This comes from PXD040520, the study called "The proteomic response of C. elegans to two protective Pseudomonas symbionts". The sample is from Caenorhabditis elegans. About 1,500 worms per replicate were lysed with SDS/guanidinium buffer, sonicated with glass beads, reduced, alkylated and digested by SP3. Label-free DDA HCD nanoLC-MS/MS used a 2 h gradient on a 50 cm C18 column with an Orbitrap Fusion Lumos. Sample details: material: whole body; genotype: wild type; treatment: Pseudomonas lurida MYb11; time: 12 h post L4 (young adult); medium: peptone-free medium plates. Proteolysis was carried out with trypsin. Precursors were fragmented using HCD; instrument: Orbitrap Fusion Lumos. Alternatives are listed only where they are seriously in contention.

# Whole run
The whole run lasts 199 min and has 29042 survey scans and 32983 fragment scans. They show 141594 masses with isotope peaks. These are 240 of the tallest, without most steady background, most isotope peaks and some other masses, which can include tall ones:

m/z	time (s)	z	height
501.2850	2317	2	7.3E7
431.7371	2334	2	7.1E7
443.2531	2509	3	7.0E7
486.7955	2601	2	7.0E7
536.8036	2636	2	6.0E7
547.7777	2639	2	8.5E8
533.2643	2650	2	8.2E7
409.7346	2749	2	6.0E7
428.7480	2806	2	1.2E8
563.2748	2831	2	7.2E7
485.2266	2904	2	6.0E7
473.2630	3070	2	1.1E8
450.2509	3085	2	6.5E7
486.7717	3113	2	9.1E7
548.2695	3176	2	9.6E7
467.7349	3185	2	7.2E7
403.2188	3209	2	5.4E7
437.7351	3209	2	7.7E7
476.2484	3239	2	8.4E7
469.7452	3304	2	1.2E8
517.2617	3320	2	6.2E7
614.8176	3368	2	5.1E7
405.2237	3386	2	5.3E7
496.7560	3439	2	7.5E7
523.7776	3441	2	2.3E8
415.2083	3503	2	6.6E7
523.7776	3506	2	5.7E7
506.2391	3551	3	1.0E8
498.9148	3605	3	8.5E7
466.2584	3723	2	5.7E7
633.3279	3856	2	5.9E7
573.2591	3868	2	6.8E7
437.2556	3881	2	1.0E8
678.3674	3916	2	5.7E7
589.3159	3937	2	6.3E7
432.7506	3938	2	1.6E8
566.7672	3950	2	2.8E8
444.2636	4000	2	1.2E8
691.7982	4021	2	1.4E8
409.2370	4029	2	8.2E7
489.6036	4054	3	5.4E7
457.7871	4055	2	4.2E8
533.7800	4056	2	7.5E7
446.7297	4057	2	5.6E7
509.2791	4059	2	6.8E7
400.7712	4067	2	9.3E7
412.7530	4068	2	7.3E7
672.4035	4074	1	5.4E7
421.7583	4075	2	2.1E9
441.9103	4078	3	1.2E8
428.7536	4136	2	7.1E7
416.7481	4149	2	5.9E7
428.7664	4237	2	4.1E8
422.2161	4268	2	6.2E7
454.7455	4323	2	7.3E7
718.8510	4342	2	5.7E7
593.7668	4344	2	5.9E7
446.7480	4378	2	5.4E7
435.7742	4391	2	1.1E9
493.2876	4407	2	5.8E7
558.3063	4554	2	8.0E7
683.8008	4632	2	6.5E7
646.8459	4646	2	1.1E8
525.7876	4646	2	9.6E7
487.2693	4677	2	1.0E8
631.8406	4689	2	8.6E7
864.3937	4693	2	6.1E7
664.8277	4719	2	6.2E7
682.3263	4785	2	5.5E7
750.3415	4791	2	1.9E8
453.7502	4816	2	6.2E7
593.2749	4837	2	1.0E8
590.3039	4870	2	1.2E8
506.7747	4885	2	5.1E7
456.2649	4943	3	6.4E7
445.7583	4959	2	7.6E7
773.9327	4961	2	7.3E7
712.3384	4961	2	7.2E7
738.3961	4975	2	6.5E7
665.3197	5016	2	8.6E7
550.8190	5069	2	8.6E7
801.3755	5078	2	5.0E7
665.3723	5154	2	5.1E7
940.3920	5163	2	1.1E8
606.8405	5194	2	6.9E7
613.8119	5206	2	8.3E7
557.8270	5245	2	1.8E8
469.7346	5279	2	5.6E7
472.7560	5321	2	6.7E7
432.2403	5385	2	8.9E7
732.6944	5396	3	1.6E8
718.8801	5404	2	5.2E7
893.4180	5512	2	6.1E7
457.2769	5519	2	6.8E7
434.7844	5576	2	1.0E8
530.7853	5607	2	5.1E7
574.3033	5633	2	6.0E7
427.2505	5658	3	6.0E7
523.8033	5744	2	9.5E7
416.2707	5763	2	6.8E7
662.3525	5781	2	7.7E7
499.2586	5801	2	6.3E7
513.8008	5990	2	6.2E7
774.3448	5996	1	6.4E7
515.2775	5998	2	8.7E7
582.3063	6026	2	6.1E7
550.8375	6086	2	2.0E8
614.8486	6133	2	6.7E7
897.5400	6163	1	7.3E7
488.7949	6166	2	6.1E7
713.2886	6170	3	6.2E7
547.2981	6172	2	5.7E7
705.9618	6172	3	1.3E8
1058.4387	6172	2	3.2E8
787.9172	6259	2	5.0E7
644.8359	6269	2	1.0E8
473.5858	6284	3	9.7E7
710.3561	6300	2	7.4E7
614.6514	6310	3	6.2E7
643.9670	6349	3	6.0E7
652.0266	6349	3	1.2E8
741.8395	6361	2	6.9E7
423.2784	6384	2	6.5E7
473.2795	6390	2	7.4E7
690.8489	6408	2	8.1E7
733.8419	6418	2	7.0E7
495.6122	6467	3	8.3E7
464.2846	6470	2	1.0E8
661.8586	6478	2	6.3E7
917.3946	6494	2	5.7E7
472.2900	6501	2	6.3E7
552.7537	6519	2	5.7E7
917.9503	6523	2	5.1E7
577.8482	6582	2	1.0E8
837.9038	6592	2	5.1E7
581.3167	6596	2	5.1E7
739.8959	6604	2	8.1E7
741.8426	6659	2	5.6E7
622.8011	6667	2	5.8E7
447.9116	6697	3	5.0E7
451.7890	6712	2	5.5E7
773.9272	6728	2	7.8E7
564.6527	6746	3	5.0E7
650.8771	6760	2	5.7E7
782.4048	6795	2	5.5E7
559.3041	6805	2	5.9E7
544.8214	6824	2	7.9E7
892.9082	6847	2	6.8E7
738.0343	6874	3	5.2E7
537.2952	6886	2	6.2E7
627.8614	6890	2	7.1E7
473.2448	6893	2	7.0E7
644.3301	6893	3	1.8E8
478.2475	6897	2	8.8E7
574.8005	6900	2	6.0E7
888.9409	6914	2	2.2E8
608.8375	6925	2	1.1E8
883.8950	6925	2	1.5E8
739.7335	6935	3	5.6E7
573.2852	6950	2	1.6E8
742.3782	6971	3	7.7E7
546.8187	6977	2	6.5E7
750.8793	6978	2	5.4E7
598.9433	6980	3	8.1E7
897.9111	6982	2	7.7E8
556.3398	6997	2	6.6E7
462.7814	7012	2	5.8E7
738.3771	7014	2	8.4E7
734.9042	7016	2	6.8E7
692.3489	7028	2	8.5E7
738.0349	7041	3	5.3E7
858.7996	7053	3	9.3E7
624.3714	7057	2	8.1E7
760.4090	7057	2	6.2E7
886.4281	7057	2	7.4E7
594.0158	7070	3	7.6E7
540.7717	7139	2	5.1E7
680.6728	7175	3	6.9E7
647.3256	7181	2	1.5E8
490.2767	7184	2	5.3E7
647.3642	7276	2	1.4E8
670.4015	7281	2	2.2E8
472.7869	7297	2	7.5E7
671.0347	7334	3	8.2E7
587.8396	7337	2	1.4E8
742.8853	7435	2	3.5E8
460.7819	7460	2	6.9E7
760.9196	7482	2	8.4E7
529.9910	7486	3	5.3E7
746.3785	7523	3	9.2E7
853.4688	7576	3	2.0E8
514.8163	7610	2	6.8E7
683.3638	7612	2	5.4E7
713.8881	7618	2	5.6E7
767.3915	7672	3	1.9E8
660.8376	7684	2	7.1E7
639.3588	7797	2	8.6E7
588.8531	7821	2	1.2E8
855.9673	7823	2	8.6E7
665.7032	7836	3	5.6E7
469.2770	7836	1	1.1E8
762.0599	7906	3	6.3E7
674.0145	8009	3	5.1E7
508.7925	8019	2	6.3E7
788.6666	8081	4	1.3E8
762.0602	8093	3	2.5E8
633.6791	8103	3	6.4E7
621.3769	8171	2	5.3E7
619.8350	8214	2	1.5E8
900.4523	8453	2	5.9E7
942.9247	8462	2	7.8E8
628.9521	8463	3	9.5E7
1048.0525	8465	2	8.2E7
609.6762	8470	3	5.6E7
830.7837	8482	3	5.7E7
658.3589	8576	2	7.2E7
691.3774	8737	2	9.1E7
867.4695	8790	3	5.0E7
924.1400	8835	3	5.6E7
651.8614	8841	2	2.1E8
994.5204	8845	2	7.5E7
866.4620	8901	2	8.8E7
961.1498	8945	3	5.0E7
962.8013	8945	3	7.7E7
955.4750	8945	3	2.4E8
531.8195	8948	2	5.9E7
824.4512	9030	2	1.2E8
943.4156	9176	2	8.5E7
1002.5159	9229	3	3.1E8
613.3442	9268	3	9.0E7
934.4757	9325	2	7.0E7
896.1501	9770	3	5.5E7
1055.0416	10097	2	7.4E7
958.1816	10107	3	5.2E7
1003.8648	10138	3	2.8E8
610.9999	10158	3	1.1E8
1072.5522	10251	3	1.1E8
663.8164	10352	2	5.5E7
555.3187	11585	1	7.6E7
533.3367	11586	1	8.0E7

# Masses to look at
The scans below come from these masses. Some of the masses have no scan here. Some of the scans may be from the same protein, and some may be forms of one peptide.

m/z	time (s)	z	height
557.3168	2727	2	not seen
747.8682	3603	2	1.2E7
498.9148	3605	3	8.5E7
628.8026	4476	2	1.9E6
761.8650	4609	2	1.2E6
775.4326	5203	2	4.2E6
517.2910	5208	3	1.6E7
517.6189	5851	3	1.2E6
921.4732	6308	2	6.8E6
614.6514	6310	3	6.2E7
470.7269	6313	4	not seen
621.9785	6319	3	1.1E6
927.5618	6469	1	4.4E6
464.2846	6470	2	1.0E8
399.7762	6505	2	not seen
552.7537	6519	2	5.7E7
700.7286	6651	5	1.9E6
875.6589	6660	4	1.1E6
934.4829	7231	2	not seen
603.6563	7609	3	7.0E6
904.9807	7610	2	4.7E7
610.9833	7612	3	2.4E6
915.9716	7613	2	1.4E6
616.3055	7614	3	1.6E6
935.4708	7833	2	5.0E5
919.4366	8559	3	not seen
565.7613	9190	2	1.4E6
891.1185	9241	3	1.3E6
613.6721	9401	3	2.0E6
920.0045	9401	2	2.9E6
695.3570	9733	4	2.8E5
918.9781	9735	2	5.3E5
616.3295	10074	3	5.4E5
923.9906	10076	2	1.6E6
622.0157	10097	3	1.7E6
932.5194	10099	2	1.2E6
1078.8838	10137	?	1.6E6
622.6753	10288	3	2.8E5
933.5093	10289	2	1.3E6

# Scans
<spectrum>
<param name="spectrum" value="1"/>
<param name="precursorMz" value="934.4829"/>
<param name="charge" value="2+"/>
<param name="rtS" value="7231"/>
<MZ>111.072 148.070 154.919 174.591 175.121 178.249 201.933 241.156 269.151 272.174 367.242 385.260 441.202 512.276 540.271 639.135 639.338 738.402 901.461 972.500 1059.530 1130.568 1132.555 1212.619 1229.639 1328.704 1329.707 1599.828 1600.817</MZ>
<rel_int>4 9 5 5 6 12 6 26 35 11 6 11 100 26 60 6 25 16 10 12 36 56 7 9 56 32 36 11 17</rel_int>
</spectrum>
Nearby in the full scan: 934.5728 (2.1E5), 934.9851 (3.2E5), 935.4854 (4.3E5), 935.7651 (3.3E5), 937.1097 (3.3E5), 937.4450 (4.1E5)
Fragment matches: 175.121 (y1) | 272.174 (y2) | 385.260 (y3) | 901.461 (y7) | 972.500 (y8) | 1059.530 (y9) | 1229.639 (y11) | 1328.704 (y12) | 1599.828 (y15) | 269.151 (b2) | 441.202 (b4) | 540.271 (b5) | 639.338 (b6) | 738.402 (b7) | 1212.619 (y11-17) | 241.156 (a2) | 512.276 (a5) | 1329.707 (y12+i)
First choice: (+26)-IEGDVVVASAYSHELPR - fairly confident, 85%; or something else - doubtful, 15%
From: Large ribosomal subunit protein uL18 (rpl-5, P49405)

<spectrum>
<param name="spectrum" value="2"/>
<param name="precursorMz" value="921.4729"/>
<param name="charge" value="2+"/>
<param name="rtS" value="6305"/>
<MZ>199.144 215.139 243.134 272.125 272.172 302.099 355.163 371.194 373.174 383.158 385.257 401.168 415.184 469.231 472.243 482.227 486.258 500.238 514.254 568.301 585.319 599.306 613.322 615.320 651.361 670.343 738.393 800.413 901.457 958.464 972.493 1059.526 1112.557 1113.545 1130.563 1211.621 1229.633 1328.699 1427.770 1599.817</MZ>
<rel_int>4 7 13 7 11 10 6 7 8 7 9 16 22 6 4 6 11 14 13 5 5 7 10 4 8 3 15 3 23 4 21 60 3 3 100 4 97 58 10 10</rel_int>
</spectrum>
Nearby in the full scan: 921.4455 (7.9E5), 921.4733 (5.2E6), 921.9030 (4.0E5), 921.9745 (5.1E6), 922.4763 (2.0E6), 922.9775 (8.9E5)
Compared with scan 1, the neutral mass is about 26.02 Da lighter. Shared peaks include scan 1's y2, y3, y7, y8, y9, y11, y12 and y15. Shifted by that mass: that scan's b2 to 243.134, b4 to 415.184, b5 to 514.254, b6 to 613.322.
Fragment matches: 272.172 (y2) | 385.257 (y3) | 651.361 (y5) | 738.393 (y6) | 901.457 (y7) | 972.493 (y8) | 1059.526 (y9) | 1130.563 (y10) | 1229.633 (y11) | 615.320 (y11(2+)) | 1328.699 (y12) | 1427.770 (y13) | 1599.817 (y15) | 800.413 (y15(2+)) | 243.134 (b2) | 415.184 (b4) | 514.254 (b5) | 613.322 (b6) | 1112.557 (y10-18) | 1113.545 (y10-17) | 1211.621 (y11-18) | 215.139 (a2) | 486.258 (a5) | 199.144 (int(VV)) | 272.125 (int(GDV)) | 302.099 (int(EGD)) | 371.194 (int(GDVV)) | 401.168 (int(EGDV))
First choice: IEGDVVVASAYSHELPR - confident, 99%
From: Large ribosomal subunit protein uL18 (rpl-5, P49405)

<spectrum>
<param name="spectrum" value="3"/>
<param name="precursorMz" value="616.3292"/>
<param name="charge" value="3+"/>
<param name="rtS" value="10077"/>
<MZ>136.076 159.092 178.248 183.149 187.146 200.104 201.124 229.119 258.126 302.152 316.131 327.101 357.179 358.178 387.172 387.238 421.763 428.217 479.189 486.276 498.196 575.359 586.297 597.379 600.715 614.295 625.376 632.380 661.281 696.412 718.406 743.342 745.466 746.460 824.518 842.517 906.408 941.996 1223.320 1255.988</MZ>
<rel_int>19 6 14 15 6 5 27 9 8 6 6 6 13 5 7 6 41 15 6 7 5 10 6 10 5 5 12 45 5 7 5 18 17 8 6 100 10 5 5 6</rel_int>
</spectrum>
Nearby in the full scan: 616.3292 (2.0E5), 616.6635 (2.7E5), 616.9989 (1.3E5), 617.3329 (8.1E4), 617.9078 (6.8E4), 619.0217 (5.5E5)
Fragment matches: 575.359 (y5) | 632.380 (y6) | 745.466 (y7) | 842.517 (y8) | 421.763 (y8(2+)) | 229.119 (b2) | 357.179 (b3) | 428.217 (b4) | 614.295 (b5) | 743.342 (b6) | 906.408 (b7) | 201.124 (a2) | 200.104 (int(QA)) | 258.126 (int(AW)) | 302.152 (int(GPF)) | 316.131 (int(WE)) | 387.172 (int(AWE)) | 625.376 (int(PLGPFL)) | 136.076 (imm. Y) | 159.092 (imm. W)
First choice: DIQAWEYVPLGPFLAK - confident, 99%
From: Fumarylacetoacetase (fah-1, Q94272)

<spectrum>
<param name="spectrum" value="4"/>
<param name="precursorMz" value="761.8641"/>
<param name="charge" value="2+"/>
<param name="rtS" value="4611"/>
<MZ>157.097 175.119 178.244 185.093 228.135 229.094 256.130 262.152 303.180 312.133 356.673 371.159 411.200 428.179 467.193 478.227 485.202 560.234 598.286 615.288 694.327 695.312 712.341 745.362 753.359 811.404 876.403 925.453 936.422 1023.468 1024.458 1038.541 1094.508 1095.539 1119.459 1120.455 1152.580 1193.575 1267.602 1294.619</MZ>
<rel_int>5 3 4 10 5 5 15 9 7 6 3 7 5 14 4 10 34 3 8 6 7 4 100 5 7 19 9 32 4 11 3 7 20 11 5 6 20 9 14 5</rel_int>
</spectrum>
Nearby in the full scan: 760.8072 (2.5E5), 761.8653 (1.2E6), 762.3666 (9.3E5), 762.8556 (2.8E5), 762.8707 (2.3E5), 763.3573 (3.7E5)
Fragment matches: 175.119 (y1) | 262.152 (y2) | 478.227 (y4) | 615.288 (y5) | 712.341 (y6) | 925.453 (y8) | 1038.541 (y9) | 1152.580 (y11) | 1267.602 (y12) | 185.093 (b2) | 256.130 (b3) | 371.159 (b4) | 428.179 (b5) | 485.202 (b6) | 598.286 (b7) | 811.404 (b9) | 467.193 (b6-18) | 157.097 (a2) | 228.135 (a3) | 753.359 (prec-17(2+))
First choice: (fo)-GVADGGINVPHSESR - fairly confident, 90%
From: Large ribosomal subunit protein uL18 (rpl-5, P49405)

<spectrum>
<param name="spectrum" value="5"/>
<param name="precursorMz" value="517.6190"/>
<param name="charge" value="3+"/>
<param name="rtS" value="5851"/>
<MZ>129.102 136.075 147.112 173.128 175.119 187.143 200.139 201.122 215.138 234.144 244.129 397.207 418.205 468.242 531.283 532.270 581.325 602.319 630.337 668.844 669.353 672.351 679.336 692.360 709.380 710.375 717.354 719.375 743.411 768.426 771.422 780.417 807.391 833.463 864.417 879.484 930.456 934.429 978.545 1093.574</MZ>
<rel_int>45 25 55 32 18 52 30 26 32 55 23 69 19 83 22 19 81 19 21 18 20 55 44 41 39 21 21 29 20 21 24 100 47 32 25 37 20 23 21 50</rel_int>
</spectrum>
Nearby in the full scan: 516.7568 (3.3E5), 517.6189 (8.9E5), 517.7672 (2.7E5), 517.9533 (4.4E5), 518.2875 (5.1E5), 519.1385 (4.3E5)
Fragment matches: 147.112 (y1) | 234.144 (y2) | 397.207 (y3) | 468.242 (y4) | 581.325 (y5) | 709.380 (y6) | 780.417 (y7) | 879.484 (y8) | 978.545 (y9) | 1093.574 (y10) | 668.844 (y12(2+)) | 719.375 (y13(2+)) | 215.138 (b2) | 672.351 (b6) | 771.422 (b7) | 129.102 (y1-18) | 692.360 (y6-17) | 710.375 (y13-18(2+)) | 187.143 (a2) | 244.129 (int(N(deam)K)) | 136.075 (imm. Y)
First choice: ITN(deam)KDVVAQLAYSK - fairly confident, 95%
From: Large ribosomal subunit protein uL18 (rpl-5, P49405)

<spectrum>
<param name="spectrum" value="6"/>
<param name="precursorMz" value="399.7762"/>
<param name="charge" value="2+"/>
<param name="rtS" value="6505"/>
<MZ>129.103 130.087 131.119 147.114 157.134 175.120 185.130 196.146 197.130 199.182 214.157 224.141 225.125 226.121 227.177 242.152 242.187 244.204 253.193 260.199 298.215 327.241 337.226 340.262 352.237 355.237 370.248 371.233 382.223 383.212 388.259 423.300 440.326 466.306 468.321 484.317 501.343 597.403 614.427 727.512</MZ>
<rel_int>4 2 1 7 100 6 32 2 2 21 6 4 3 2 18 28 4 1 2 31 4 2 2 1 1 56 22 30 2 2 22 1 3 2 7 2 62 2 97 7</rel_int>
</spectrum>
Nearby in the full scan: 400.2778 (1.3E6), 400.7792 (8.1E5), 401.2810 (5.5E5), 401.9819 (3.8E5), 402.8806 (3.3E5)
Fragment matches: 147.114 (y1) | 260.199 (y2) | 388.259 (y3) | 501.343 (y4) | 614.427 (y5) | 727.512 (y6) | 185.130 (b2) | 298.215 (b3) | 129.103 (y1-18) | 130.087 (y1-17) | 242.187 (y2-18) | 370.248 (y3-18) | 371.233 (y3-17) | 484.317 (y4-17) | 597.403 (y5-17) | 157.134 (a2) | 199.182 (int(LL-28)) | 214.157 (int(LQ-28)) | 227.177 (int(LL)) | 242.152 (int(LQ)) | 340.262 (int(LLL)) | 355.237 (int(LLQ)) | 468.321 (int(LLLQ))
First choice: ALLLQLK - confident, 99%
From: Large ribosomal subunit protein uL18 (rpl-5, P49405)

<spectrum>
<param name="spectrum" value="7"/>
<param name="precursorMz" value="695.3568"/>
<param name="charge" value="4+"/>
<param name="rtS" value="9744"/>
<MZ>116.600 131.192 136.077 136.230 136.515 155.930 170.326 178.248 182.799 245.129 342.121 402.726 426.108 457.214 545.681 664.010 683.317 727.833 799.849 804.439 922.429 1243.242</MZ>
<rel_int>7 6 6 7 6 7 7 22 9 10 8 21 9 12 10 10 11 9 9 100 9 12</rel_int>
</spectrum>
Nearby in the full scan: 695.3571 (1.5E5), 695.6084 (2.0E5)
Fragment matches: none
First choice: unidentified

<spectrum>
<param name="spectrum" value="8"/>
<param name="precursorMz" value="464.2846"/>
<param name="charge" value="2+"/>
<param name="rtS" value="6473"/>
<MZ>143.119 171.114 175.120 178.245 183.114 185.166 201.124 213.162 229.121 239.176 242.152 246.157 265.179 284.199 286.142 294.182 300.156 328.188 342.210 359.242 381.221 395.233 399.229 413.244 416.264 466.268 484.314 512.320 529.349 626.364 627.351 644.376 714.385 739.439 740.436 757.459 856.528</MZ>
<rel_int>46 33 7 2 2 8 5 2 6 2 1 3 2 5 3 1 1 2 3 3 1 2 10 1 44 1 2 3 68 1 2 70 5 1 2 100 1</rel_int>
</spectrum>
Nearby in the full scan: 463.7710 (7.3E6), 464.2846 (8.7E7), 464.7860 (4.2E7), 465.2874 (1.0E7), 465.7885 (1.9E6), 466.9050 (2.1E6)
Fragment matches: 175.120 (y1) | 246.157 (y2) | 359.242 (y3) | 416.264 (y4) | 529.349 (y5) | 265.179 (y5(2+)) | 644.376 (y6) | 757.459 (y7) | 856.528 (y8) | 171.114 (b2) | 284.199 (b3) | 399.229 (b4) | 512.320 (y5-17) | 626.364 (y6-18) | 627.351 (y6-17) | 740.436 (y7-17) | 143.119 (a2) | 185.166 (int(VL-28)) | 201.124 (int(LD-28)) | 213.162 (int(VL)) | 229.121 (int(LD)) | 242.152 (int(GLA)) | 286.142 (int(DIG)) | 328.188 (int(VLD))
First choice: AVLDIGLAR - confident, 99%
From: Large ribosomal subunit protein uL18 (rpl-5, P49405)

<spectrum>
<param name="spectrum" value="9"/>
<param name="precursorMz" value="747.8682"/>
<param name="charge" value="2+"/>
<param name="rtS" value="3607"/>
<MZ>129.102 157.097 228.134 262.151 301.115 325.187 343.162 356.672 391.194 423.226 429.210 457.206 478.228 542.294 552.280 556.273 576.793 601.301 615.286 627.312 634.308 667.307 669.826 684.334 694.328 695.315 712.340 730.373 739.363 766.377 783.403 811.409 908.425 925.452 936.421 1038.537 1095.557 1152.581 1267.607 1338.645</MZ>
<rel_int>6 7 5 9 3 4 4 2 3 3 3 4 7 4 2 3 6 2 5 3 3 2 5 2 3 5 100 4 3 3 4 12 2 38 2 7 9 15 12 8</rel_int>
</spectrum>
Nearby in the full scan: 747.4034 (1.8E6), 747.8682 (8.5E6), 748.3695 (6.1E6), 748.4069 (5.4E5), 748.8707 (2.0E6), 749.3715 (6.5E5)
Relative to scan 4, the neutral mass is about 27.99 Da lighter. Shared peaks include scan 4's y2, y4, y5, y6, y8, y9, y11 and y12. Moved by the same mass: that scan's b2 to 157.097, b3 to 228.134, b4 to 343.162, b6 to 457.206, b9 to 783.403.
Fragment matches: 262.151 (y2) | 391.194 (y3) | 478.228 (y4) | 615.286 (y5) | 712.340 (y6) | 811.409 (y7) | 925.452 (y8) | 1038.537 (y9) | 1095.557 (y10) | 1152.581 (y11) | 576.793 (y11(2+)) | 1267.607 (y12) | 634.308 (y12(2+)) | 1338.645 (y13) | 669.826 (y13(2+)) | 157.097 (b2) | 228.134 (b3) | 343.162 (b4) | 457.206 (b6) | 684.334 (b8) | 783.403 (b9) | 694.328 (y6-18) | 695.315 (y6-17) | 908.425 (y8-17) | 552.280 (b7-18) | 667.307 (b8-17) | 766.377 (b9-17) | 129.102 (a2) | 429.210 (a6) | 739.363 (prec-17(2+)) | 301.115 (int(ADGG))
First choice: GVADGGINVPHSESR - confident, 99%
From: Large ribosomal subunit protein uL18 (rpl-5, P49405)

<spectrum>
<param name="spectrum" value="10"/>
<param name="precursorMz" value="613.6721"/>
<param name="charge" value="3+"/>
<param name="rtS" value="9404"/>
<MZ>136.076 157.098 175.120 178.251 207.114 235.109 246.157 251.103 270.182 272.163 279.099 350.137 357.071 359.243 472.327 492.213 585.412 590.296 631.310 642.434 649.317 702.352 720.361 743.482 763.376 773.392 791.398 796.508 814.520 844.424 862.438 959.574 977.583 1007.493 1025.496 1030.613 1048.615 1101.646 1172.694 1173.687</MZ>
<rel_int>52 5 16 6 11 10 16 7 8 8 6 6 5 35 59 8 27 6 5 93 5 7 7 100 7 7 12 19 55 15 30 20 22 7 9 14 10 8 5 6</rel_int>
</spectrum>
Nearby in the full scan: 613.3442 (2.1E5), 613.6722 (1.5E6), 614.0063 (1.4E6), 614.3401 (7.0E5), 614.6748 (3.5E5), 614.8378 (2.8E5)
Fragment matches: 175.120 (y1) | 246.157 (y2) | 359.243 (y3) | 472.327 (y4) | 585.412 (y5) | 642.434 (y6) | 743.482 (y7) | 814.520 (y8) | 977.583 (y9) | 1048.615 (y10) | 157.098 (b2) | 270.182 (b3) | 649.317 (b6) | 720.361 (b7) | 791.398 (b8) | 862.438 (b9) | 1025.496 (b10) | 796.508 (y8-18) | 959.574 (y9-18) | 1030.613 (y10-18) | 1101.646 (y11-18) | 1172.694 (y12-18) | 631.310 (b6-18) | 702.352 (b7-18) | 773.392 (b8-18) | 844.424 (b9-18) | 1007.493 (b10-18) | 207.114 (int(YA-28)) | 235.109 (int(YA)) | 251.103 (int(N(deam)Y-28)) | 272.163 (int(GLT)) | 279.099 (int(N(deam)Y)) | 350.137 (int(N(deam)YA)) | 136.076 (imm. Y) | 1173.687 (y12-18+i)
First choice: VGLTN(deam)YAAAYATGLLLAR - fairly confident, 95%
From: Large ribosomal subunit protein uL18 (rpl-5, P49405)

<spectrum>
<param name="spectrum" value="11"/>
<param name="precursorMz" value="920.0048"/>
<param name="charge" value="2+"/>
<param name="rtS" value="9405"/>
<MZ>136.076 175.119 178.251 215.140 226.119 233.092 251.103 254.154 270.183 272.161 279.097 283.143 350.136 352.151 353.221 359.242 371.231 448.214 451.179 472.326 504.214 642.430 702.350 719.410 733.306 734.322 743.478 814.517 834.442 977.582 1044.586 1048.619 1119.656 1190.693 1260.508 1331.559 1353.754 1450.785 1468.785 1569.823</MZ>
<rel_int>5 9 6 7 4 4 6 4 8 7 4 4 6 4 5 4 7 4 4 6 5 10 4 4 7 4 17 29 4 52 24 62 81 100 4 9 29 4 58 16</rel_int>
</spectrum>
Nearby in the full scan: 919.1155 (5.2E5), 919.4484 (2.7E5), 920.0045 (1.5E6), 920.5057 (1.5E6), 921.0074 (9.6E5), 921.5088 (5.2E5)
Same neutral mass as scan 10, at another charge and at about the same time. Recurring here: that scan's y1, y3, y4, y6, y7, y8, y9 and y10.
Fragment matches: 175.119 (y1) | 359.242 (y3) | 472.326 (y4) | 642.430 (y6) | 743.478 (y7) | 814.517 (y8) | 977.582 (y9) | 1048.619 (y10) | 1119.656 (y11) | 1190.693 (y12) | 1353.754 (y13) | 1468.785 (y14) | 1569.823 (y15) | 270.183 (b3) | 371.231 (b4) | 1450.785 (y14-18) | 353.221 (b4-18) | 702.350 (b7-18) | 215.140 (int(LT)) | 251.103 (int(N(deam)Y-28)) | 272.161 (int(GLT)) | 279.097 (int(N(deam)Y)) | 350.136 (int(N(deam)YA)) | 136.076 (imm. Y)
First choice: VGLTN(deam)YAAAYATGLLLAR - confident, 99%
From: Large ribosomal subunit protein uL18 (rpl-5, P49405)

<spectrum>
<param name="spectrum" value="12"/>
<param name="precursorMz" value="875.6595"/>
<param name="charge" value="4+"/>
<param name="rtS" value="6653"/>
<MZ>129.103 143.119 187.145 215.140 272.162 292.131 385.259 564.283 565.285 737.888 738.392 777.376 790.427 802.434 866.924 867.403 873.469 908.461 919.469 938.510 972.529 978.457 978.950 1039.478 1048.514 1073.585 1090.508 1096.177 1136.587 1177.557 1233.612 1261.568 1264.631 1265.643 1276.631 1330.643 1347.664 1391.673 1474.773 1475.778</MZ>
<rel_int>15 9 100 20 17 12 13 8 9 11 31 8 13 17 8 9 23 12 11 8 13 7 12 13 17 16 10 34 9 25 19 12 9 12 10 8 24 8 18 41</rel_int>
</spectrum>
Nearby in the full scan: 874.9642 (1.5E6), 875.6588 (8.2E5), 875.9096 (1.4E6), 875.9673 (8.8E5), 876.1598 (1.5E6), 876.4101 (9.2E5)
Fragment matches: 790.427 (y7) | 919.469 (y8) | 1048.514 (y9) | 1177.557 (y10) | 1276.631 (y11) | 777.376 (y13(2+)) | 215.140 (b2) | 272.162 (b3) | 129.103 (y1-18) | 1090.508 (y19-18(2+)) | 187.145 (a2)
First choice: TIGLDSTYKGHEELTGEDYNVEEEGDRAPFK - fairly confident, 90%
From: Large ribosomal subunit protein uL18 (rpl-5, P49405)

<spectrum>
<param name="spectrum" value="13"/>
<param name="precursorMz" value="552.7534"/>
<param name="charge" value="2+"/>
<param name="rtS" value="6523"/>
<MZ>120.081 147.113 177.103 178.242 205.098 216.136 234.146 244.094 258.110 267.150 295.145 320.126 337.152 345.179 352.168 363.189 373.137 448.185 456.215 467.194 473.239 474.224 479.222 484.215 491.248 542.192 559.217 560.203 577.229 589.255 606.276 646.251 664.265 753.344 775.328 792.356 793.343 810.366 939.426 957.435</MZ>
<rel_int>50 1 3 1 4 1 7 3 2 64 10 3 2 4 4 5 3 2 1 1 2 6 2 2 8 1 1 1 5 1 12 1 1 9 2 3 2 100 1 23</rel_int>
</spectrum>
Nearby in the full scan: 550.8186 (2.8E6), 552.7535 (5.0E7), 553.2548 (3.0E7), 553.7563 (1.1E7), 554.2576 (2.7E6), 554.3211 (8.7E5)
Fragment matches: 147.113 (y1) | 234.146 (y2) | 363.189 (y3) | 491.248 (y4) | 606.276 (y5) | 753.344 (y6) | 810.366 (y7) | 957.435 (y8) | 479.222 (y8(2+)) | 295.145 (b2) | 352.168 (b3) | 216.136 (y2-18) | 345.179 (y3-18) | 473.239 (y4-18) | 474.224 (y4-17) | 589.255 (y5-17) | 792.356 (y7-18) | 793.343 (y7-17) | 939.426 (y8-18) | 267.150 (a2) | 177.103 (int(FG-28)) | 205.098 (int(FG)) | 244.094 (int(DQ)) | 258.110 (int(QE)) | 320.126 (int(GFD)) | 373.137 (int(DQE)) | 448.185 (int(GFDQ)) | 467.194 (int(FGFD)) | 120.081 (imm. F)
First choice: FFGFDQESK - confident, 99%
From: Large ribosomal subunit protein uL18 (rpl-5, P49405)

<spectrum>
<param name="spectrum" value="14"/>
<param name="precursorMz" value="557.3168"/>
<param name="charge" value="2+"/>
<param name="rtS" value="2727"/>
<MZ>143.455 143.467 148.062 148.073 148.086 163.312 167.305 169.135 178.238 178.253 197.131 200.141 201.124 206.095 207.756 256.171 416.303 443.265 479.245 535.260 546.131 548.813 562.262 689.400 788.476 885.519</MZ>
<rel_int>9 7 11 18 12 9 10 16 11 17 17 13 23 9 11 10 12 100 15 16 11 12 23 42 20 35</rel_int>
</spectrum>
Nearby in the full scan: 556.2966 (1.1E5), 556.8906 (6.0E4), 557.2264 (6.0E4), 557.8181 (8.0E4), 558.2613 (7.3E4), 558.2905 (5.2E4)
Fragment matches: 416.303 (y3) | 689.400 (y6) | 788.476 (y7) | 885.519 (y8) | 443.265 (y8(2+)) | 201.124 (a2) | 548.813 (prec-17(2+)) | 169.135 (int(VP-28)) | 197.131 (int(VP))
First choice: EVPVGSEIRK - fairly confident, 90%
From: Fumarylacetoacetase (fah-1, Q94272)

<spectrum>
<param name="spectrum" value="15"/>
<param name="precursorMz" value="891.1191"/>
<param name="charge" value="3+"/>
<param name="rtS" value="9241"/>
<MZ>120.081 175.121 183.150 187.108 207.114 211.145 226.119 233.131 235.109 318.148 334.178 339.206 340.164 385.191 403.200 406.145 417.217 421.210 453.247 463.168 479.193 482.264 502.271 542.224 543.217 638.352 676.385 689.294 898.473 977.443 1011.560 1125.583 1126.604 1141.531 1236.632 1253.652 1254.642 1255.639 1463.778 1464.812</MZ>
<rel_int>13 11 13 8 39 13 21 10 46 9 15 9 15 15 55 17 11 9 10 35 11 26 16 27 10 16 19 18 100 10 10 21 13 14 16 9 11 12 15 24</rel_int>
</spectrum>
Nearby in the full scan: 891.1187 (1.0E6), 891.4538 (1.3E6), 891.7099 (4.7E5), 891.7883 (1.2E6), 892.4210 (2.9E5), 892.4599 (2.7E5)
Fragment matches: 482.264 (y4) | 638.352 (y6) | 898.473 (y8) | 1011.560 (y9) | 1253.652 (y11) | 1463.778 (y13) | 235.109 (b2) | 334.178 (b3) | 421.210 (b4) | 1236.632 (y11-17) | 403.200 (b4-18) | 502.271 (b5-18) | 207.114 (a2) | 183.150 (int(PI-28)) | 187.108 (int(VS)) | 211.145 (int(PI)) | 226.119 (int(PQ)) | 318.148 (int(PYG)) | 339.206 (int(PIQ)) | 340.164 (int(PQN)) | 417.217 (int(PYGV)) | 453.247 (int(PIQN)) | 542.224 (int(PQNSD)) | 689.294 (int(PQNSDF)) | 120.081 (imm. F)
First choice: SFVSVPQNSDFPIQNLPYGVFSTK - fairly confident, 90%
From: Fumarylacetoacetase (fah-1, Q94272)

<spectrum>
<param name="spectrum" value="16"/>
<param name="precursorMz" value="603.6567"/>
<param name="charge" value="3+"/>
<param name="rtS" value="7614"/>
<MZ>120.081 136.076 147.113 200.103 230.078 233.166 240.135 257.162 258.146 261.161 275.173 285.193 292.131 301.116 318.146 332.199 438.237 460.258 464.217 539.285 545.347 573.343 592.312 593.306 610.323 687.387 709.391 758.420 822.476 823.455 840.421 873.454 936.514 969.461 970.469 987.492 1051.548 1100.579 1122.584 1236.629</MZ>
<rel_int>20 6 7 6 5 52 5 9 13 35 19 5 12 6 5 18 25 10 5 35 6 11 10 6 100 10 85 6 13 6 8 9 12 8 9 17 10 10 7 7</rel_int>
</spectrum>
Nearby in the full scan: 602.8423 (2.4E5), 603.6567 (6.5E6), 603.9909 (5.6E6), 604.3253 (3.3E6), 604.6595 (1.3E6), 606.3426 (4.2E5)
Fragment matches: 147.113 (y1) | 275.173 (y2) | 438.237 (y3) | 539.285 (y4) | 610.323 (y5) | 709.391 (y6) | 822.476 (y7) | 936.514 (y8) | 1051.548 (y9) | 1122.584 (y10) | 1236.629 (y11) | 261.161 (b2) | 332.199 (b3) | 460.258 (b5) | 573.343 (b6) | 687.387 (b7) | 758.420 (b8) | 873.454 (b9) | 987.492 (b10) | 1100.579 (b11) | 257.162 (y2-18) | 258.146 (y2-17) | 592.312 (y5-18) | 970.469 (b10-17) | 233.166 (a2) | 545.347 (a6) | 200.103 (int(AAG)) | 230.078 (int(DN)) | 292.131 (int(YQ)) | 301.116 (int(NAD)) | 464.217 (int(ATYQ)) | 120.081 (imm. F) | 136.076 (imm. Y)
First choice: FLAAGLNADNLVATYQK - confident, 99%
From: Large ribosomal subunit protein uL18 (rpl-5, P49405)

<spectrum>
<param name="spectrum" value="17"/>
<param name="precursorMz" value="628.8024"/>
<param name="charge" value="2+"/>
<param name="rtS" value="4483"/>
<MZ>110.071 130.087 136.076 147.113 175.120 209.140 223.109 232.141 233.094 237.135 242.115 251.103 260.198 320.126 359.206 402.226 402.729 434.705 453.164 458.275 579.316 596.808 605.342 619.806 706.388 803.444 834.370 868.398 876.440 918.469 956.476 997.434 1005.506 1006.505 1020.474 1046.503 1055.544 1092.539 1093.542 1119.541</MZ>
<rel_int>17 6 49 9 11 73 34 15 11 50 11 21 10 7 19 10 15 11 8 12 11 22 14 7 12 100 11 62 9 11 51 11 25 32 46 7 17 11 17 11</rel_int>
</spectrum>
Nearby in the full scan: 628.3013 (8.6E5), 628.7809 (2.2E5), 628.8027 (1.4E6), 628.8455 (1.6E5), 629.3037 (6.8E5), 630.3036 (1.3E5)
Fragment matches: 175.120 (y1) | 359.206 (y3) | 458.275 (y4) | 605.342 (y5) | 706.388 (y6) | 803.444 (y7) | 402.226 (y7(2+)) | 918.469 (y8) | 1005.506 (y9) | 1092.539 (y10) | 251.103 (b2) | 453.164 (b4) | 233.094 (b2-18) | 320.126 (b3-18) | 223.109 (a2) | 136.076 (imm. Y) | 402.729 (y7(2+)+i) | 1006.505 (y9+i) | 1093.542 (y10+i)
First choice: YSSDPTFVSPR via the M+1 peak - fairly confident, 90%
From: DNA replication licensing factor MCM7 (mcm-7, O16297)

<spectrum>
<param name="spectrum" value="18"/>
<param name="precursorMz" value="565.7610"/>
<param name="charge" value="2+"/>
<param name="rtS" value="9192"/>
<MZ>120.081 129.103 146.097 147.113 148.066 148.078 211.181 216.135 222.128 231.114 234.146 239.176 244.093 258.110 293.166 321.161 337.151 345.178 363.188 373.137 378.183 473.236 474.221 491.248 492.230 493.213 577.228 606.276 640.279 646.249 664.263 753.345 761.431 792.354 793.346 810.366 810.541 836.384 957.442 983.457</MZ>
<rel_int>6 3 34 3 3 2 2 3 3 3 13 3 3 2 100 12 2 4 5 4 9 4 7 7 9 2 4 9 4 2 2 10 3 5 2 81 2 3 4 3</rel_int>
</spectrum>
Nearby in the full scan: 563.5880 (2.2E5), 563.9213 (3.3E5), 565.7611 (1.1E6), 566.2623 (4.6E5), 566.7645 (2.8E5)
Fragment matches: 147.113 (y1) | 234.146 (y2) | 363.188 (y3) | 491.248 (y4) | 606.276 (y5) | 753.345 (y6) | 810.366 (y7) | 957.442 (y8) | 321.161 (b2) | 378.183 (b3) | 640.279 (b5) | 129.103 (y1-18) | 216.135 (y2-18) | 345.178 (y3-18) | 473.236 (y4-18) | 474.221 (y4-17) | 792.354 (y7-18) | 793.346 (y7-17) | 146.097 (a1) | 293.166 (a2) | 244.093 (int(DQ)) | 258.110 (int(QE)) | 373.137 (int(DQE)) | 120.081 (imm. F)
First choice: (+26)-FFGFDQESK - doubtful, 30%; or something else - leaning, 70%
From: Large ribosomal subunit protein uL18 (rpl-5, P49405), if the peptide is right

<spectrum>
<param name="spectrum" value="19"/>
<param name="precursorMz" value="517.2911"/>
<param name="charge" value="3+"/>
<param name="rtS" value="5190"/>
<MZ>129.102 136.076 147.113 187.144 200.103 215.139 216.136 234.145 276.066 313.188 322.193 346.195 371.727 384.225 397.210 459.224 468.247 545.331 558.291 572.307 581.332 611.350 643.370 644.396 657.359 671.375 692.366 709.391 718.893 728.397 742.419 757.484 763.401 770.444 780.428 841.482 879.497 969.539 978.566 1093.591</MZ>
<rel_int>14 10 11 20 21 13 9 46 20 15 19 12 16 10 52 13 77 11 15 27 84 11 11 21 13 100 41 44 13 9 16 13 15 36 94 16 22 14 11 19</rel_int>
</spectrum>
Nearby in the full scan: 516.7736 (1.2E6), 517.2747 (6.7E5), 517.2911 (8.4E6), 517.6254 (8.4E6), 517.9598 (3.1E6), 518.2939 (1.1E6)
Compared with scan 5, the neutral mass is about 0.98 Da lighter. Shared peaks include that scan's y3, y4, y5, y6, y7, y8, y9 and y10. Shifted by that mass, divided by the ion's charge: that scan's b6 to 671.375, b7 to 770.444, y13(2+) to 718.893.
Fragment matches: 147.113 (y1) | 234.145 (y2) | 397.210 (y3) | 468.247 (y4) | 581.332 (y5) | 709.391 (y6) | 780.428 (y7) | 879.497 (y8) | 978.566 (y9) | 1093.591 (y10) | 611.350 (y11(2+)) | 718.893 (y13(2+)) | 215.139 (b2) | 572.307 (b5) | 671.375 (b6) | 770.444 (b7) | 841.482 (b8) | 969.539 (b9) | 129.102 (y1-18) | 216.136 (y2-18) | 692.366 (y6-17) | 346.195 (y6-18(2+)) | 763.401 (y7-17) | 187.144 (a2) | 200.103 (int(AQ)) | 313.188 (int(AQL)) | 384.225 (int(AQLA)) | 459.224 (int(TNKD)) | 136.076 (imm. Y)
First choice: ITNKDVVAQLAYSK - confident, 99%
From: Large ribosomal subunit protein uL18 (rpl-5, P49405)

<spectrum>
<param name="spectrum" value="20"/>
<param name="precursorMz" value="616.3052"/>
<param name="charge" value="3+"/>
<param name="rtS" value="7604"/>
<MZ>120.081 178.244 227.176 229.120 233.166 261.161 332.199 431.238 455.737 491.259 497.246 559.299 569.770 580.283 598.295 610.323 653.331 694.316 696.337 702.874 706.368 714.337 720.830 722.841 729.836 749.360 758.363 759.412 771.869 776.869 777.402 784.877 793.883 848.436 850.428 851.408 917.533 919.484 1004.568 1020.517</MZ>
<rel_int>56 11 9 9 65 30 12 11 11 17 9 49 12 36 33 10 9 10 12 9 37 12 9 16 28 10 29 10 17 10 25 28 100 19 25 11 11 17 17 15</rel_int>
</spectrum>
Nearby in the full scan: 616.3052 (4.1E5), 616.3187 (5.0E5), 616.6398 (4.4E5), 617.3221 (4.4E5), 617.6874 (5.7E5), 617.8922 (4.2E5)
Fragment matches: 610.323 (y5) | 722.841 (y13(2+)) | 758.363 (y14(2+)) | 793.883 (y15(2+)) | 850.428 (y16(2+)) | 261.161 (b2) | 332.199 (b3) | 714.337 (y13-17(2+)) | 749.360 (y14-18(2+)) | 784.877 (y15-18(2+)) | 233.166 (a2) | 120.081 (imm. F)
First choice: FLAAGLNADNLVATYQK and a calcium ion in place of two protons (+37.947 Da), position not fixed by the fragments - tentative, 40%; or something else - tentative, 60%
From: Large ribosomal subunit protein uL18 (rpl-5, P49405), if the peptide is right

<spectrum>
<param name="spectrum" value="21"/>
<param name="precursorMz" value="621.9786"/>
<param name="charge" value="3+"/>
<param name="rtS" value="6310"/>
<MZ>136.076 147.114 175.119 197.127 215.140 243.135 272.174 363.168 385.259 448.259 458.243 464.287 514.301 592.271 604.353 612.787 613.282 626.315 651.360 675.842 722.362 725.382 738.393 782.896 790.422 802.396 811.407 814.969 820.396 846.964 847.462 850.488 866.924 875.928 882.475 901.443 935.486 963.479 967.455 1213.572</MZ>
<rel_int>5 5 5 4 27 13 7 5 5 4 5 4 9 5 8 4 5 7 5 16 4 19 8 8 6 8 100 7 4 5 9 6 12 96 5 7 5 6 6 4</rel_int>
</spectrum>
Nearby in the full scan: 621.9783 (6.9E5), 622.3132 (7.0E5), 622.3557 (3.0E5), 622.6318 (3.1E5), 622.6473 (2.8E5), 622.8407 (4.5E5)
Fragment matches: none
First choice: not identified

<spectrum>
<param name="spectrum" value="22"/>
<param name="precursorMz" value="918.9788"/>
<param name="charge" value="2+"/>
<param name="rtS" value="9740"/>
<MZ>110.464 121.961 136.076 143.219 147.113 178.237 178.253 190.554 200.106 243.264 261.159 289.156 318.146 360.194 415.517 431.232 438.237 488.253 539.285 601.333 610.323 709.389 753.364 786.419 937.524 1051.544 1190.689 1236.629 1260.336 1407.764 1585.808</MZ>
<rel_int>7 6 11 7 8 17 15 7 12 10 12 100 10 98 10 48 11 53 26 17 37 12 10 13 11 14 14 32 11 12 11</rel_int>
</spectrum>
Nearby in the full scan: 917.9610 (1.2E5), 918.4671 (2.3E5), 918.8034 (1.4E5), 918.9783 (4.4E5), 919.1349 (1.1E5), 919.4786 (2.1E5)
Against scan 16, the neutral mass is about 27.99 Da heavier. Recurring here: that scan's y1, y3, y4, y5, y6, y9 and y11. Shifted by that mass: scan 16's b2 to 289.156, b3 to 360.194, b5 to 488.253, b6 to 601.333, b8 to 786.419.
Fragment matches: 147.113 (y1) | 438.237 (y3) | 539.285 (y4) | 610.323 (y5) | 709.389 (y6) | 1051.544 (y9) | 1236.629 (y11) | 289.156 (b2) | 360.194 (b3) | 431.232 (b4) | 488.253 (b5) | 601.333 (b6) | 786.419 (b8) | 261.159 (a2) | 200.106 (int(AAG)) | 136.076 (imm. Y)
First choice: (fo)-FLAAGLNADNLVATYQK - fairly confident, 90%
From: Large ribosomal subunit protein uL18 (rpl-5, P49405)

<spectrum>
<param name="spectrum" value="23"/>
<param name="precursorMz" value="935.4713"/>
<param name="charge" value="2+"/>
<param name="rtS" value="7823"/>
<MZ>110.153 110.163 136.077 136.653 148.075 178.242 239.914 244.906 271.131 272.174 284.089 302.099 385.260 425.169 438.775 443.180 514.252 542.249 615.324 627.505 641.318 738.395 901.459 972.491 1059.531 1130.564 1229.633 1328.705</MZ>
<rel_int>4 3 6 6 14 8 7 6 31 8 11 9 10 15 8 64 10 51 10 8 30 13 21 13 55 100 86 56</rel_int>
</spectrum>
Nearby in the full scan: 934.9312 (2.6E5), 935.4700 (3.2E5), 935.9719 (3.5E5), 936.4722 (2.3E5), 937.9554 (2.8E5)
Against scan 2, the neutral mass is about 28.00 Da heavier. Recurring here: that scan's y6, y7, y8, y9, y10, y11, y11(2+) and y12. Shifted by that mass: scan 2's b2 to 271.131, b4 to 443.180, b5 to 542.249, b6 to 641.318.
Fragment matches: 272.174 (y2) | 385.260 (y3) | 738.395 (y6) | 901.459 (y7) | 972.491 (y8) | 1059.531 (y9) | 1130.564 (y10) | 1229.633 (y11) | 615.324 (y11(2+)) | 1328.705 (y12) | 271.131 (b2) | 443.180 (b4) | 542.249 (b5) | 641.318 (b6) | 425.169 (b4-18) | 514.252 (a5) | 284.089 (int(EGD-18)) | 302.099 (int(EGD)) | 136.077 (imm. Y)
First choice: (fo)-IEGDVVVASAYSHELPR - fairly confident, 85%; or something else - doubtful, 15%
From: Large ribosomal subunit protein uL18 (rpl-5, P49405)

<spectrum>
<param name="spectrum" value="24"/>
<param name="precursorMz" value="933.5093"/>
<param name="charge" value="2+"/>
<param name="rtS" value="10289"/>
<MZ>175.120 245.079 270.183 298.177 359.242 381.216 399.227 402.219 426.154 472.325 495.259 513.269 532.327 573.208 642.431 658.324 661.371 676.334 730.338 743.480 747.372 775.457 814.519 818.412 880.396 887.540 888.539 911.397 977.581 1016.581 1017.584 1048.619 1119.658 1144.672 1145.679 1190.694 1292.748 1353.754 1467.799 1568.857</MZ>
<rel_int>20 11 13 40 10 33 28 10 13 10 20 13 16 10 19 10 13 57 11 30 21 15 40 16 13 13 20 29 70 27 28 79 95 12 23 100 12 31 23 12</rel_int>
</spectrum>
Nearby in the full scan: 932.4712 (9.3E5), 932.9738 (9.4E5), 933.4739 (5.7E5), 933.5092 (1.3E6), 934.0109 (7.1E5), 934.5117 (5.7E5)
Relative to scan 11, this peptide measures about 27.01 Da heavier. Shared peaks include scan 11's y6, y7, y8, y9, y10, y11, y12 and y13.
Fragment matches: 175.120 (y1) | 359.242 (y3) | 472.325 (y4) | 642.431 (y6) | 743.480 (y7) | 814.519 (y8) | 977.581 (y9) | 1048.619 (y10) | 1119.658 (y11) | 1190.694 (y12) | 1353.754 (y13) | 1467.799 (y14) | 1568.857 (y15) | 298.177 (b3) | 399.227 (b4) | 513.269 (b5) | 676.334 (b6) | 747.372 (b7) | 818.412 (b8) | 381.216 (b4-18) | 495.259 (b5-18) | 658.324 (b6-18) | 730.338 (b7-17) | 270.183 (a3)
First choice: (fo)-VGLTNYAAAYATGLLLAR - fairly confident, 90%
From: Large ribosomal subunit protein uL18 (rpl-5, P49405)

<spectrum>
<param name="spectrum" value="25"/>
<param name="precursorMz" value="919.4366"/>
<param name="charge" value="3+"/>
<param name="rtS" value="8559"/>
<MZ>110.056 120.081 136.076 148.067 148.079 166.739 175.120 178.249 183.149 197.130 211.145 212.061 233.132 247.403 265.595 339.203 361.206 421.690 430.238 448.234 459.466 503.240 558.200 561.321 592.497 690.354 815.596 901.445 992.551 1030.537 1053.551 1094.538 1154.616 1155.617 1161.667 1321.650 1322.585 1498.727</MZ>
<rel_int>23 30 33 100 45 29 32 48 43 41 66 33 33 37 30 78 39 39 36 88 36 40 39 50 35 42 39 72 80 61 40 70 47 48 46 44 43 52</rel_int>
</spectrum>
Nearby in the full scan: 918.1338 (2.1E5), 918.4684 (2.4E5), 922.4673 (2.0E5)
Fragment matches: 175.120 (y1) | 361.206 (y2) | 448.234 (y3) | 561.321 (y4) | 690.354 (y5) | 1094.538 (y9) | 1498.727 (b17) | 1030.537 (y9-64) | 136.076 (imm. Y)
First choice: AGDLLGSGTVSGPEEGAYGSM(ox)LELSWR via the M+1 peak - tentative, 60%; or something else - tentative, 40%
From: Fumarylacetoacetase (fah-1, Q94272), if the peptide is right

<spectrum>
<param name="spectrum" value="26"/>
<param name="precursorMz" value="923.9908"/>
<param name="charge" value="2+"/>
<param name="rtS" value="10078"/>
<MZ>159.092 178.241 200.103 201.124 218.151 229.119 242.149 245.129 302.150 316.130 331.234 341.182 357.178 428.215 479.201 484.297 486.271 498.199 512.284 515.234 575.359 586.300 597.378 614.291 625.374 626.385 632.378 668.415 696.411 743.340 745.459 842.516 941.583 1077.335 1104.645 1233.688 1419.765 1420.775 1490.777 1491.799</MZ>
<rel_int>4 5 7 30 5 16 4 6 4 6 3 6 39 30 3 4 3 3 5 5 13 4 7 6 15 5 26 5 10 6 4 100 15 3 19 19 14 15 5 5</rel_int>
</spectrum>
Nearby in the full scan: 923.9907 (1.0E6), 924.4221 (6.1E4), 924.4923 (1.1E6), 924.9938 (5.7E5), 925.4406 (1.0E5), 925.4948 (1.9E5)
The same neutral mass as scan 3, at another charge and at about the same time. Shared peaks include scan 3's b3, b4, b5, b6, y5, y6, y7 and y8.
Fragment matches: 218.151 (y2) | 331.234 (y3) | 575.359 (y5) | 632.378 (y6) | 745.459 (y7) | 842.516 (y8) | 941.583 (y9) | 1104.645 (y10) | 1233.688 (y11) | 1419.765 (y12) | 229.119 (b2) | 357.178 (b3) | 428.215 (b4) | 614.291 (b5) | 743.340 (b6) | 201.124 (a2) | 586.300 (a5) | 200.103 (int(QA)) | 242.149 (int(IQ)) | 245.129 (int(PF)) | 302.150 (int(GPF)) | 316.130 (int(WE)) | 512.284 (int(PLGPF)) | 625.374 (int(PLGPFL)) | 159.092 (imm. W) | 1420.775 (y12+i)
First choice: DIQAWEYVPLGPFLAK - confident, 99%
From: Fumarylacetoacetase (fah-1, Q94272)

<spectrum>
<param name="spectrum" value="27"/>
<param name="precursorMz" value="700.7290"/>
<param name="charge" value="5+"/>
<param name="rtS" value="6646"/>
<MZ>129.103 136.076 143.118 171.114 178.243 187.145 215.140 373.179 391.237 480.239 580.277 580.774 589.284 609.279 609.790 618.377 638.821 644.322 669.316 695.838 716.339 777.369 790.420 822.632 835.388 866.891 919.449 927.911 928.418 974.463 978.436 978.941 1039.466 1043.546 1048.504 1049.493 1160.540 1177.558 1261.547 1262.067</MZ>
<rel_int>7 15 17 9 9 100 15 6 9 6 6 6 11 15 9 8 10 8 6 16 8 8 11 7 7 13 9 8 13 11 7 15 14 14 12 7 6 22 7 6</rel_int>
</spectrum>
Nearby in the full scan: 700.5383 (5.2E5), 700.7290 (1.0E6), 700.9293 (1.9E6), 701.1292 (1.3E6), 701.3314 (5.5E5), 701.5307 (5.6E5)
The same neutral mass as scan 12, at another charge and at about the same time. The peaks in common include scan 12's b2, y7, y8, y9, y10 and y13(2+).
Fragment matches: 391.237 (y3) | 618.377 (y5) | 790.420 (y7) | 919.449 (y8) | 1048.504 (y9) | 1177.558 (y10) | 589.284 (y10(2+)) | 638.821 (y11(2+)) | 695.838 (y12(2+)) | 777.369 (y13(2+)) | 927.911 (y16(2+)) | 978.436 (y17(2+)) | 215.140 (b2) | 716.339 (b13(2+)) | 129.103 (y1-18) | 1160.540 (y10-17) | 580.277 (y10-18(2+)) | 580.774 (y10-17(2+)) | 187.145 (a2) | 143.118 (int(IG-28)) | 171.114 (int(IG)) | 136.076 (imm. Y) | 928.418 (y16(2+)+i) | 978.941 (y17(2+)+i)
First choice: TIGLDSTYKGHEELTGEDYNVEEEGDRAPFK - fairly confident, 90%
From: Large ribosomal subunit protein uL18 (rpl-5, P49405)

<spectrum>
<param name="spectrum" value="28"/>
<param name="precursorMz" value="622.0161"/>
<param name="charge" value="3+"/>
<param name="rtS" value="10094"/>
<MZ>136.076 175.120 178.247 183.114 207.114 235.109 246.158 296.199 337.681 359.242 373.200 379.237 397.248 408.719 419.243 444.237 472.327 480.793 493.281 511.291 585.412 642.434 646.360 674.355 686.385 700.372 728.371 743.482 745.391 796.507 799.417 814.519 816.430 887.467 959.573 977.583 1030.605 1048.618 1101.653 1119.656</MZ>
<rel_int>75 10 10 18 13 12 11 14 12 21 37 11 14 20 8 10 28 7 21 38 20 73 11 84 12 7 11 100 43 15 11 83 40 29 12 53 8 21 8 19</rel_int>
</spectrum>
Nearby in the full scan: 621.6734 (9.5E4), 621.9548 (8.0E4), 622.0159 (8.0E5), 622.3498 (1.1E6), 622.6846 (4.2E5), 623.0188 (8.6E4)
Against scan 24, the neutral mass is about 1.98 Da lighter. Shared peaks include that scan's y3, y4, y6, y7, y8, y9, y10 and y11. Shifted by that mass: scan 24's b3 to 296.199, b4 to 397.248, b5 to 511.291, b6 to 674.355, b7 to 745.391.
Fragment matches: 175.120 (y1) | 246.158 (y2) | 359.242 (y3) | 472.327 (y4) | 585.412 (y5) | 642.434 (y6) | 743.482 (y7) | 814.519 (y8) | 977.583 (y9) | 1048.618 (y10) | 1119.656 (y11) | 183.114 (b2) | 296.199 (b3) | 397.248 (b4) | 511.291 (b5) | 674.355 (b6) | 745.391 (b7) | 816.430 (b8) | 887.467 (b9) | 796.507 (y8-18) | 959.573 (y9-18) | 1030.605 (y10-18) | 1101.653 (y11-18) | 379.237 (b4-18) | 493.281 (b5-18) | 728.371 (b7-17) | 646.360 (a6) | 207.114 (int(YA-28)) | 235.109 (int(YA)) | 136.076 (imm. Y)
First choice: (+26)-VGLTNYAAAYATGLLLAR - fairly confident, 85%; or something else - doubtful, 15%
From: Large ribosomal subunit protein uL18 (rpl-5, P49405)

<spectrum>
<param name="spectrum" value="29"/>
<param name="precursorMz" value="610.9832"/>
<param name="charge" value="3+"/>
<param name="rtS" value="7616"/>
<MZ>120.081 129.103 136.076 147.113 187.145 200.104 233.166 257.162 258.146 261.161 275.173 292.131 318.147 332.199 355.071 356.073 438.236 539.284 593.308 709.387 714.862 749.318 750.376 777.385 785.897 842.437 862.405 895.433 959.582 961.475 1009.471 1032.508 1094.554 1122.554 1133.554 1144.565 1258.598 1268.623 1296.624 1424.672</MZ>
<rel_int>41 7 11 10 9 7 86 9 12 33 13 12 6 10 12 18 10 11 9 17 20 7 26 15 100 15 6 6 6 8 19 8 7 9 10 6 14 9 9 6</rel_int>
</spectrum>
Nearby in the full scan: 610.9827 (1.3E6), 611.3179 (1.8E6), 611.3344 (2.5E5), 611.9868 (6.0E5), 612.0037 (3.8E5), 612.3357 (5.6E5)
Relative to scan 16, the neutral mass is about 21.98 Da heavier. Shared peaks include that scan's b2, b3, y1, y2, y3, y4 and y6. Shifted by that mass: scan 16's b9 to 895.433, b10 to 1009.471, b11 to 1122.554, y10 to 1144.565, y11 to 1258.598.
Fragment matches: 147.113 (y1) | 275.173 (y2) | 438.236 (y3) | 539.284 (y4) | 709.387 (y6) | 1144.565 (y10) | 1258.598 (y11) | 714.862 (y13(2+)) | 750.376 (y14(2+)) | 785.897 (y15(2+)) | 842.437 (y16(2+)) | 261.161 (b2) | 332.199 (b3) | 895.433 (b9) | 1009.471 (b10) | 1122.554 (b11) | 129.103 (y1-18) | 257.162 (y2-18) | 258.146 (y2-17) | 777.385 (y15-17(2+)) | 233.166 (a2) | 200.104 (int(AAG)) | 292.131 (int(YQ)) | 120.081 (imm. F) | 136.076 (imm. Y)
First choice: FLAAGLNADNLVATYQK, carrying a sodium ion in place of a proton (+21.982 Da) at an undetermined site - fairly confident, 90%
From: Large ribosomal subunit protein uL18 (rpl-5, P49405)

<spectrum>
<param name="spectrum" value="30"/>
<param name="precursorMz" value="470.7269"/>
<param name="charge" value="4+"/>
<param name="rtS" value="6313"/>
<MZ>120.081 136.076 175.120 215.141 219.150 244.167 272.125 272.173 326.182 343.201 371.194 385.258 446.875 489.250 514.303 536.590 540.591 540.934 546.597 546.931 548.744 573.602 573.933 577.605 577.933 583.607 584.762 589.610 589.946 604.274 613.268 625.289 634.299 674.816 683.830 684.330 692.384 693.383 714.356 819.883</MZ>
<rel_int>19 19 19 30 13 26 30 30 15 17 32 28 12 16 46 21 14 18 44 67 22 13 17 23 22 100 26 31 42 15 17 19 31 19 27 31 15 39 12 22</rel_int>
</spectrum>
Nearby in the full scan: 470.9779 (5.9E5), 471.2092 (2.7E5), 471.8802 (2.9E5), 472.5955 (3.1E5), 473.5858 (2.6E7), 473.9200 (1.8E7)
Fragment matches: none
First choice: none found

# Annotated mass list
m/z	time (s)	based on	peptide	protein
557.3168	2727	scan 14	EVPVGSEIRK	fah-1
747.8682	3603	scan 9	GVADGGINVPHSESR	rpl-5
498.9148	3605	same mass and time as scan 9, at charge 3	GVADGGINVPHSESR	rpl-5
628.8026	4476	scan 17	YSSDPTFVSPR via the M+1 peak	mcm-7
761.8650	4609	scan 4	(fo)-GVADGGINVPHSESR	rpl-5
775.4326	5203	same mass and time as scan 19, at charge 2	ITNKDVVAQLAYSK	rpl-5
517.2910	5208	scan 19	ITNKDVVAQLAYSK	rpl-5
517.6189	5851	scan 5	ITN(deam)KDVVAQLAYSK	rpl-5
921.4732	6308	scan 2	IEGDVVVASAYSHELPR	rpl-5
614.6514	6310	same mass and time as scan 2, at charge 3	IEGDVVVASAYSHELPR	rpl-5
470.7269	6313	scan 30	unassigned	-
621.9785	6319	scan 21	unassigned	-
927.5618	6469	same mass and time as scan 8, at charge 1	AVLDIGLAR	rpl-5
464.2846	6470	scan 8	AVLDIGLAR	rpl-5
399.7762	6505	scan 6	ALLLQLK	rpl-5
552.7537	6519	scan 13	FFGFDQESK	rpl-5
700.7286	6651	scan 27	TIGLDSTYKGHEELTGEDYNVEEEGDRAPFK	rpl-5
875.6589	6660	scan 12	TIGLDSTYKGHEELTGEDYNVEEEGDRAPFK	rpl-5
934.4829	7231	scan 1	(+26)-IEGDVVVASAYSHELPR	rpl-5
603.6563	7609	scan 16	FLAAGLNADNLVATYQK	rpl-5
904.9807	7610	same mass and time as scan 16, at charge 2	FLAAGLNADNLVATYQK	rpl-5
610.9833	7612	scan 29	FLAAGLNADNLVATYQK and a sodium ion in place of a proton (+21.982 Da), position not fixed by the fragments	rpl-5
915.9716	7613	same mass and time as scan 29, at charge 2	FLAAGLNADNLVATYQK + a sodium ion in place of a proton (+21.982 Da) (site open)	rpl-5
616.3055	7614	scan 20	FLAAGLNADNLVATYQK with a calcium ion in place of two protons (+37.947 Da); the site is not settled (only a guess)	rpl-5, if the peptide is right
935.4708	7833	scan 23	(fo)-IEGDVVVASAYSHELPR	rpl-5
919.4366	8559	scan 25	AGDLLGSGTVSGPEEGAYGSM(ox)LELSWR via the M+1 peak (uncertain)	fah-1, if the peptide is right
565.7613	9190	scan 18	(+26)-FFGFDQESK (only a guess)	rpl-5, if the peptide is right
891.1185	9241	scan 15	SFVSVPQNSDFPIQNLPYGVFSTK	fah-1
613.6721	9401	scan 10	VGLTN(deam)YAAAYATGLLLAR	rpl-5
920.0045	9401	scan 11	VGLTN(deam)YAAAYATGLLLAR	rpl-5
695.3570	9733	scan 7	unassigned	-
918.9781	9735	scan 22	(fo)-FLAAGLNADNLVATYQK	rpl-5
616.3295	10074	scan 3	DIQAWEYVPLGPFLAK	fah-1
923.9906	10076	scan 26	DIQAWEYVPLGPFLAK	fah-1
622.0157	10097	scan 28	(+26)-VGLTNYAAAYATGLLLAR	rpl-5
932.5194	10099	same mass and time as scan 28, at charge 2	(+26)-VGLTNYAAAYATGLLLAR	rpl-5
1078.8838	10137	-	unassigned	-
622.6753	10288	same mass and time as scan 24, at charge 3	(fo)-VGLTNYAAAYATGLLLAR	rpl-5
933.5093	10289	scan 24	(fo)-VGLTNYAAAYATGLLLAR	rpl-5

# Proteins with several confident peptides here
- Scans 1, 2, 4, 5, 6, 8, 9, 10, 11, 12, 13, 16, 19, 22, 23, 24, 27, 28 and 29: 9 peptides of Large ribosomal subunit protein uL18 (rpl-5, P49405). These scans cover residues 55-85, 90-107, 112-151, 164-187, 225-241 and 283-289 of its 293 residues. Scans 18 and 20 may belong here too.
- Scans 3, 14, 15 and 26: 3 peptides of Fumarylacetoacetase (fah-1, Q94272). These scans cover residues 3-26, 240-255 and 374-383 of its 418 residues. Scan 25 may belong here too.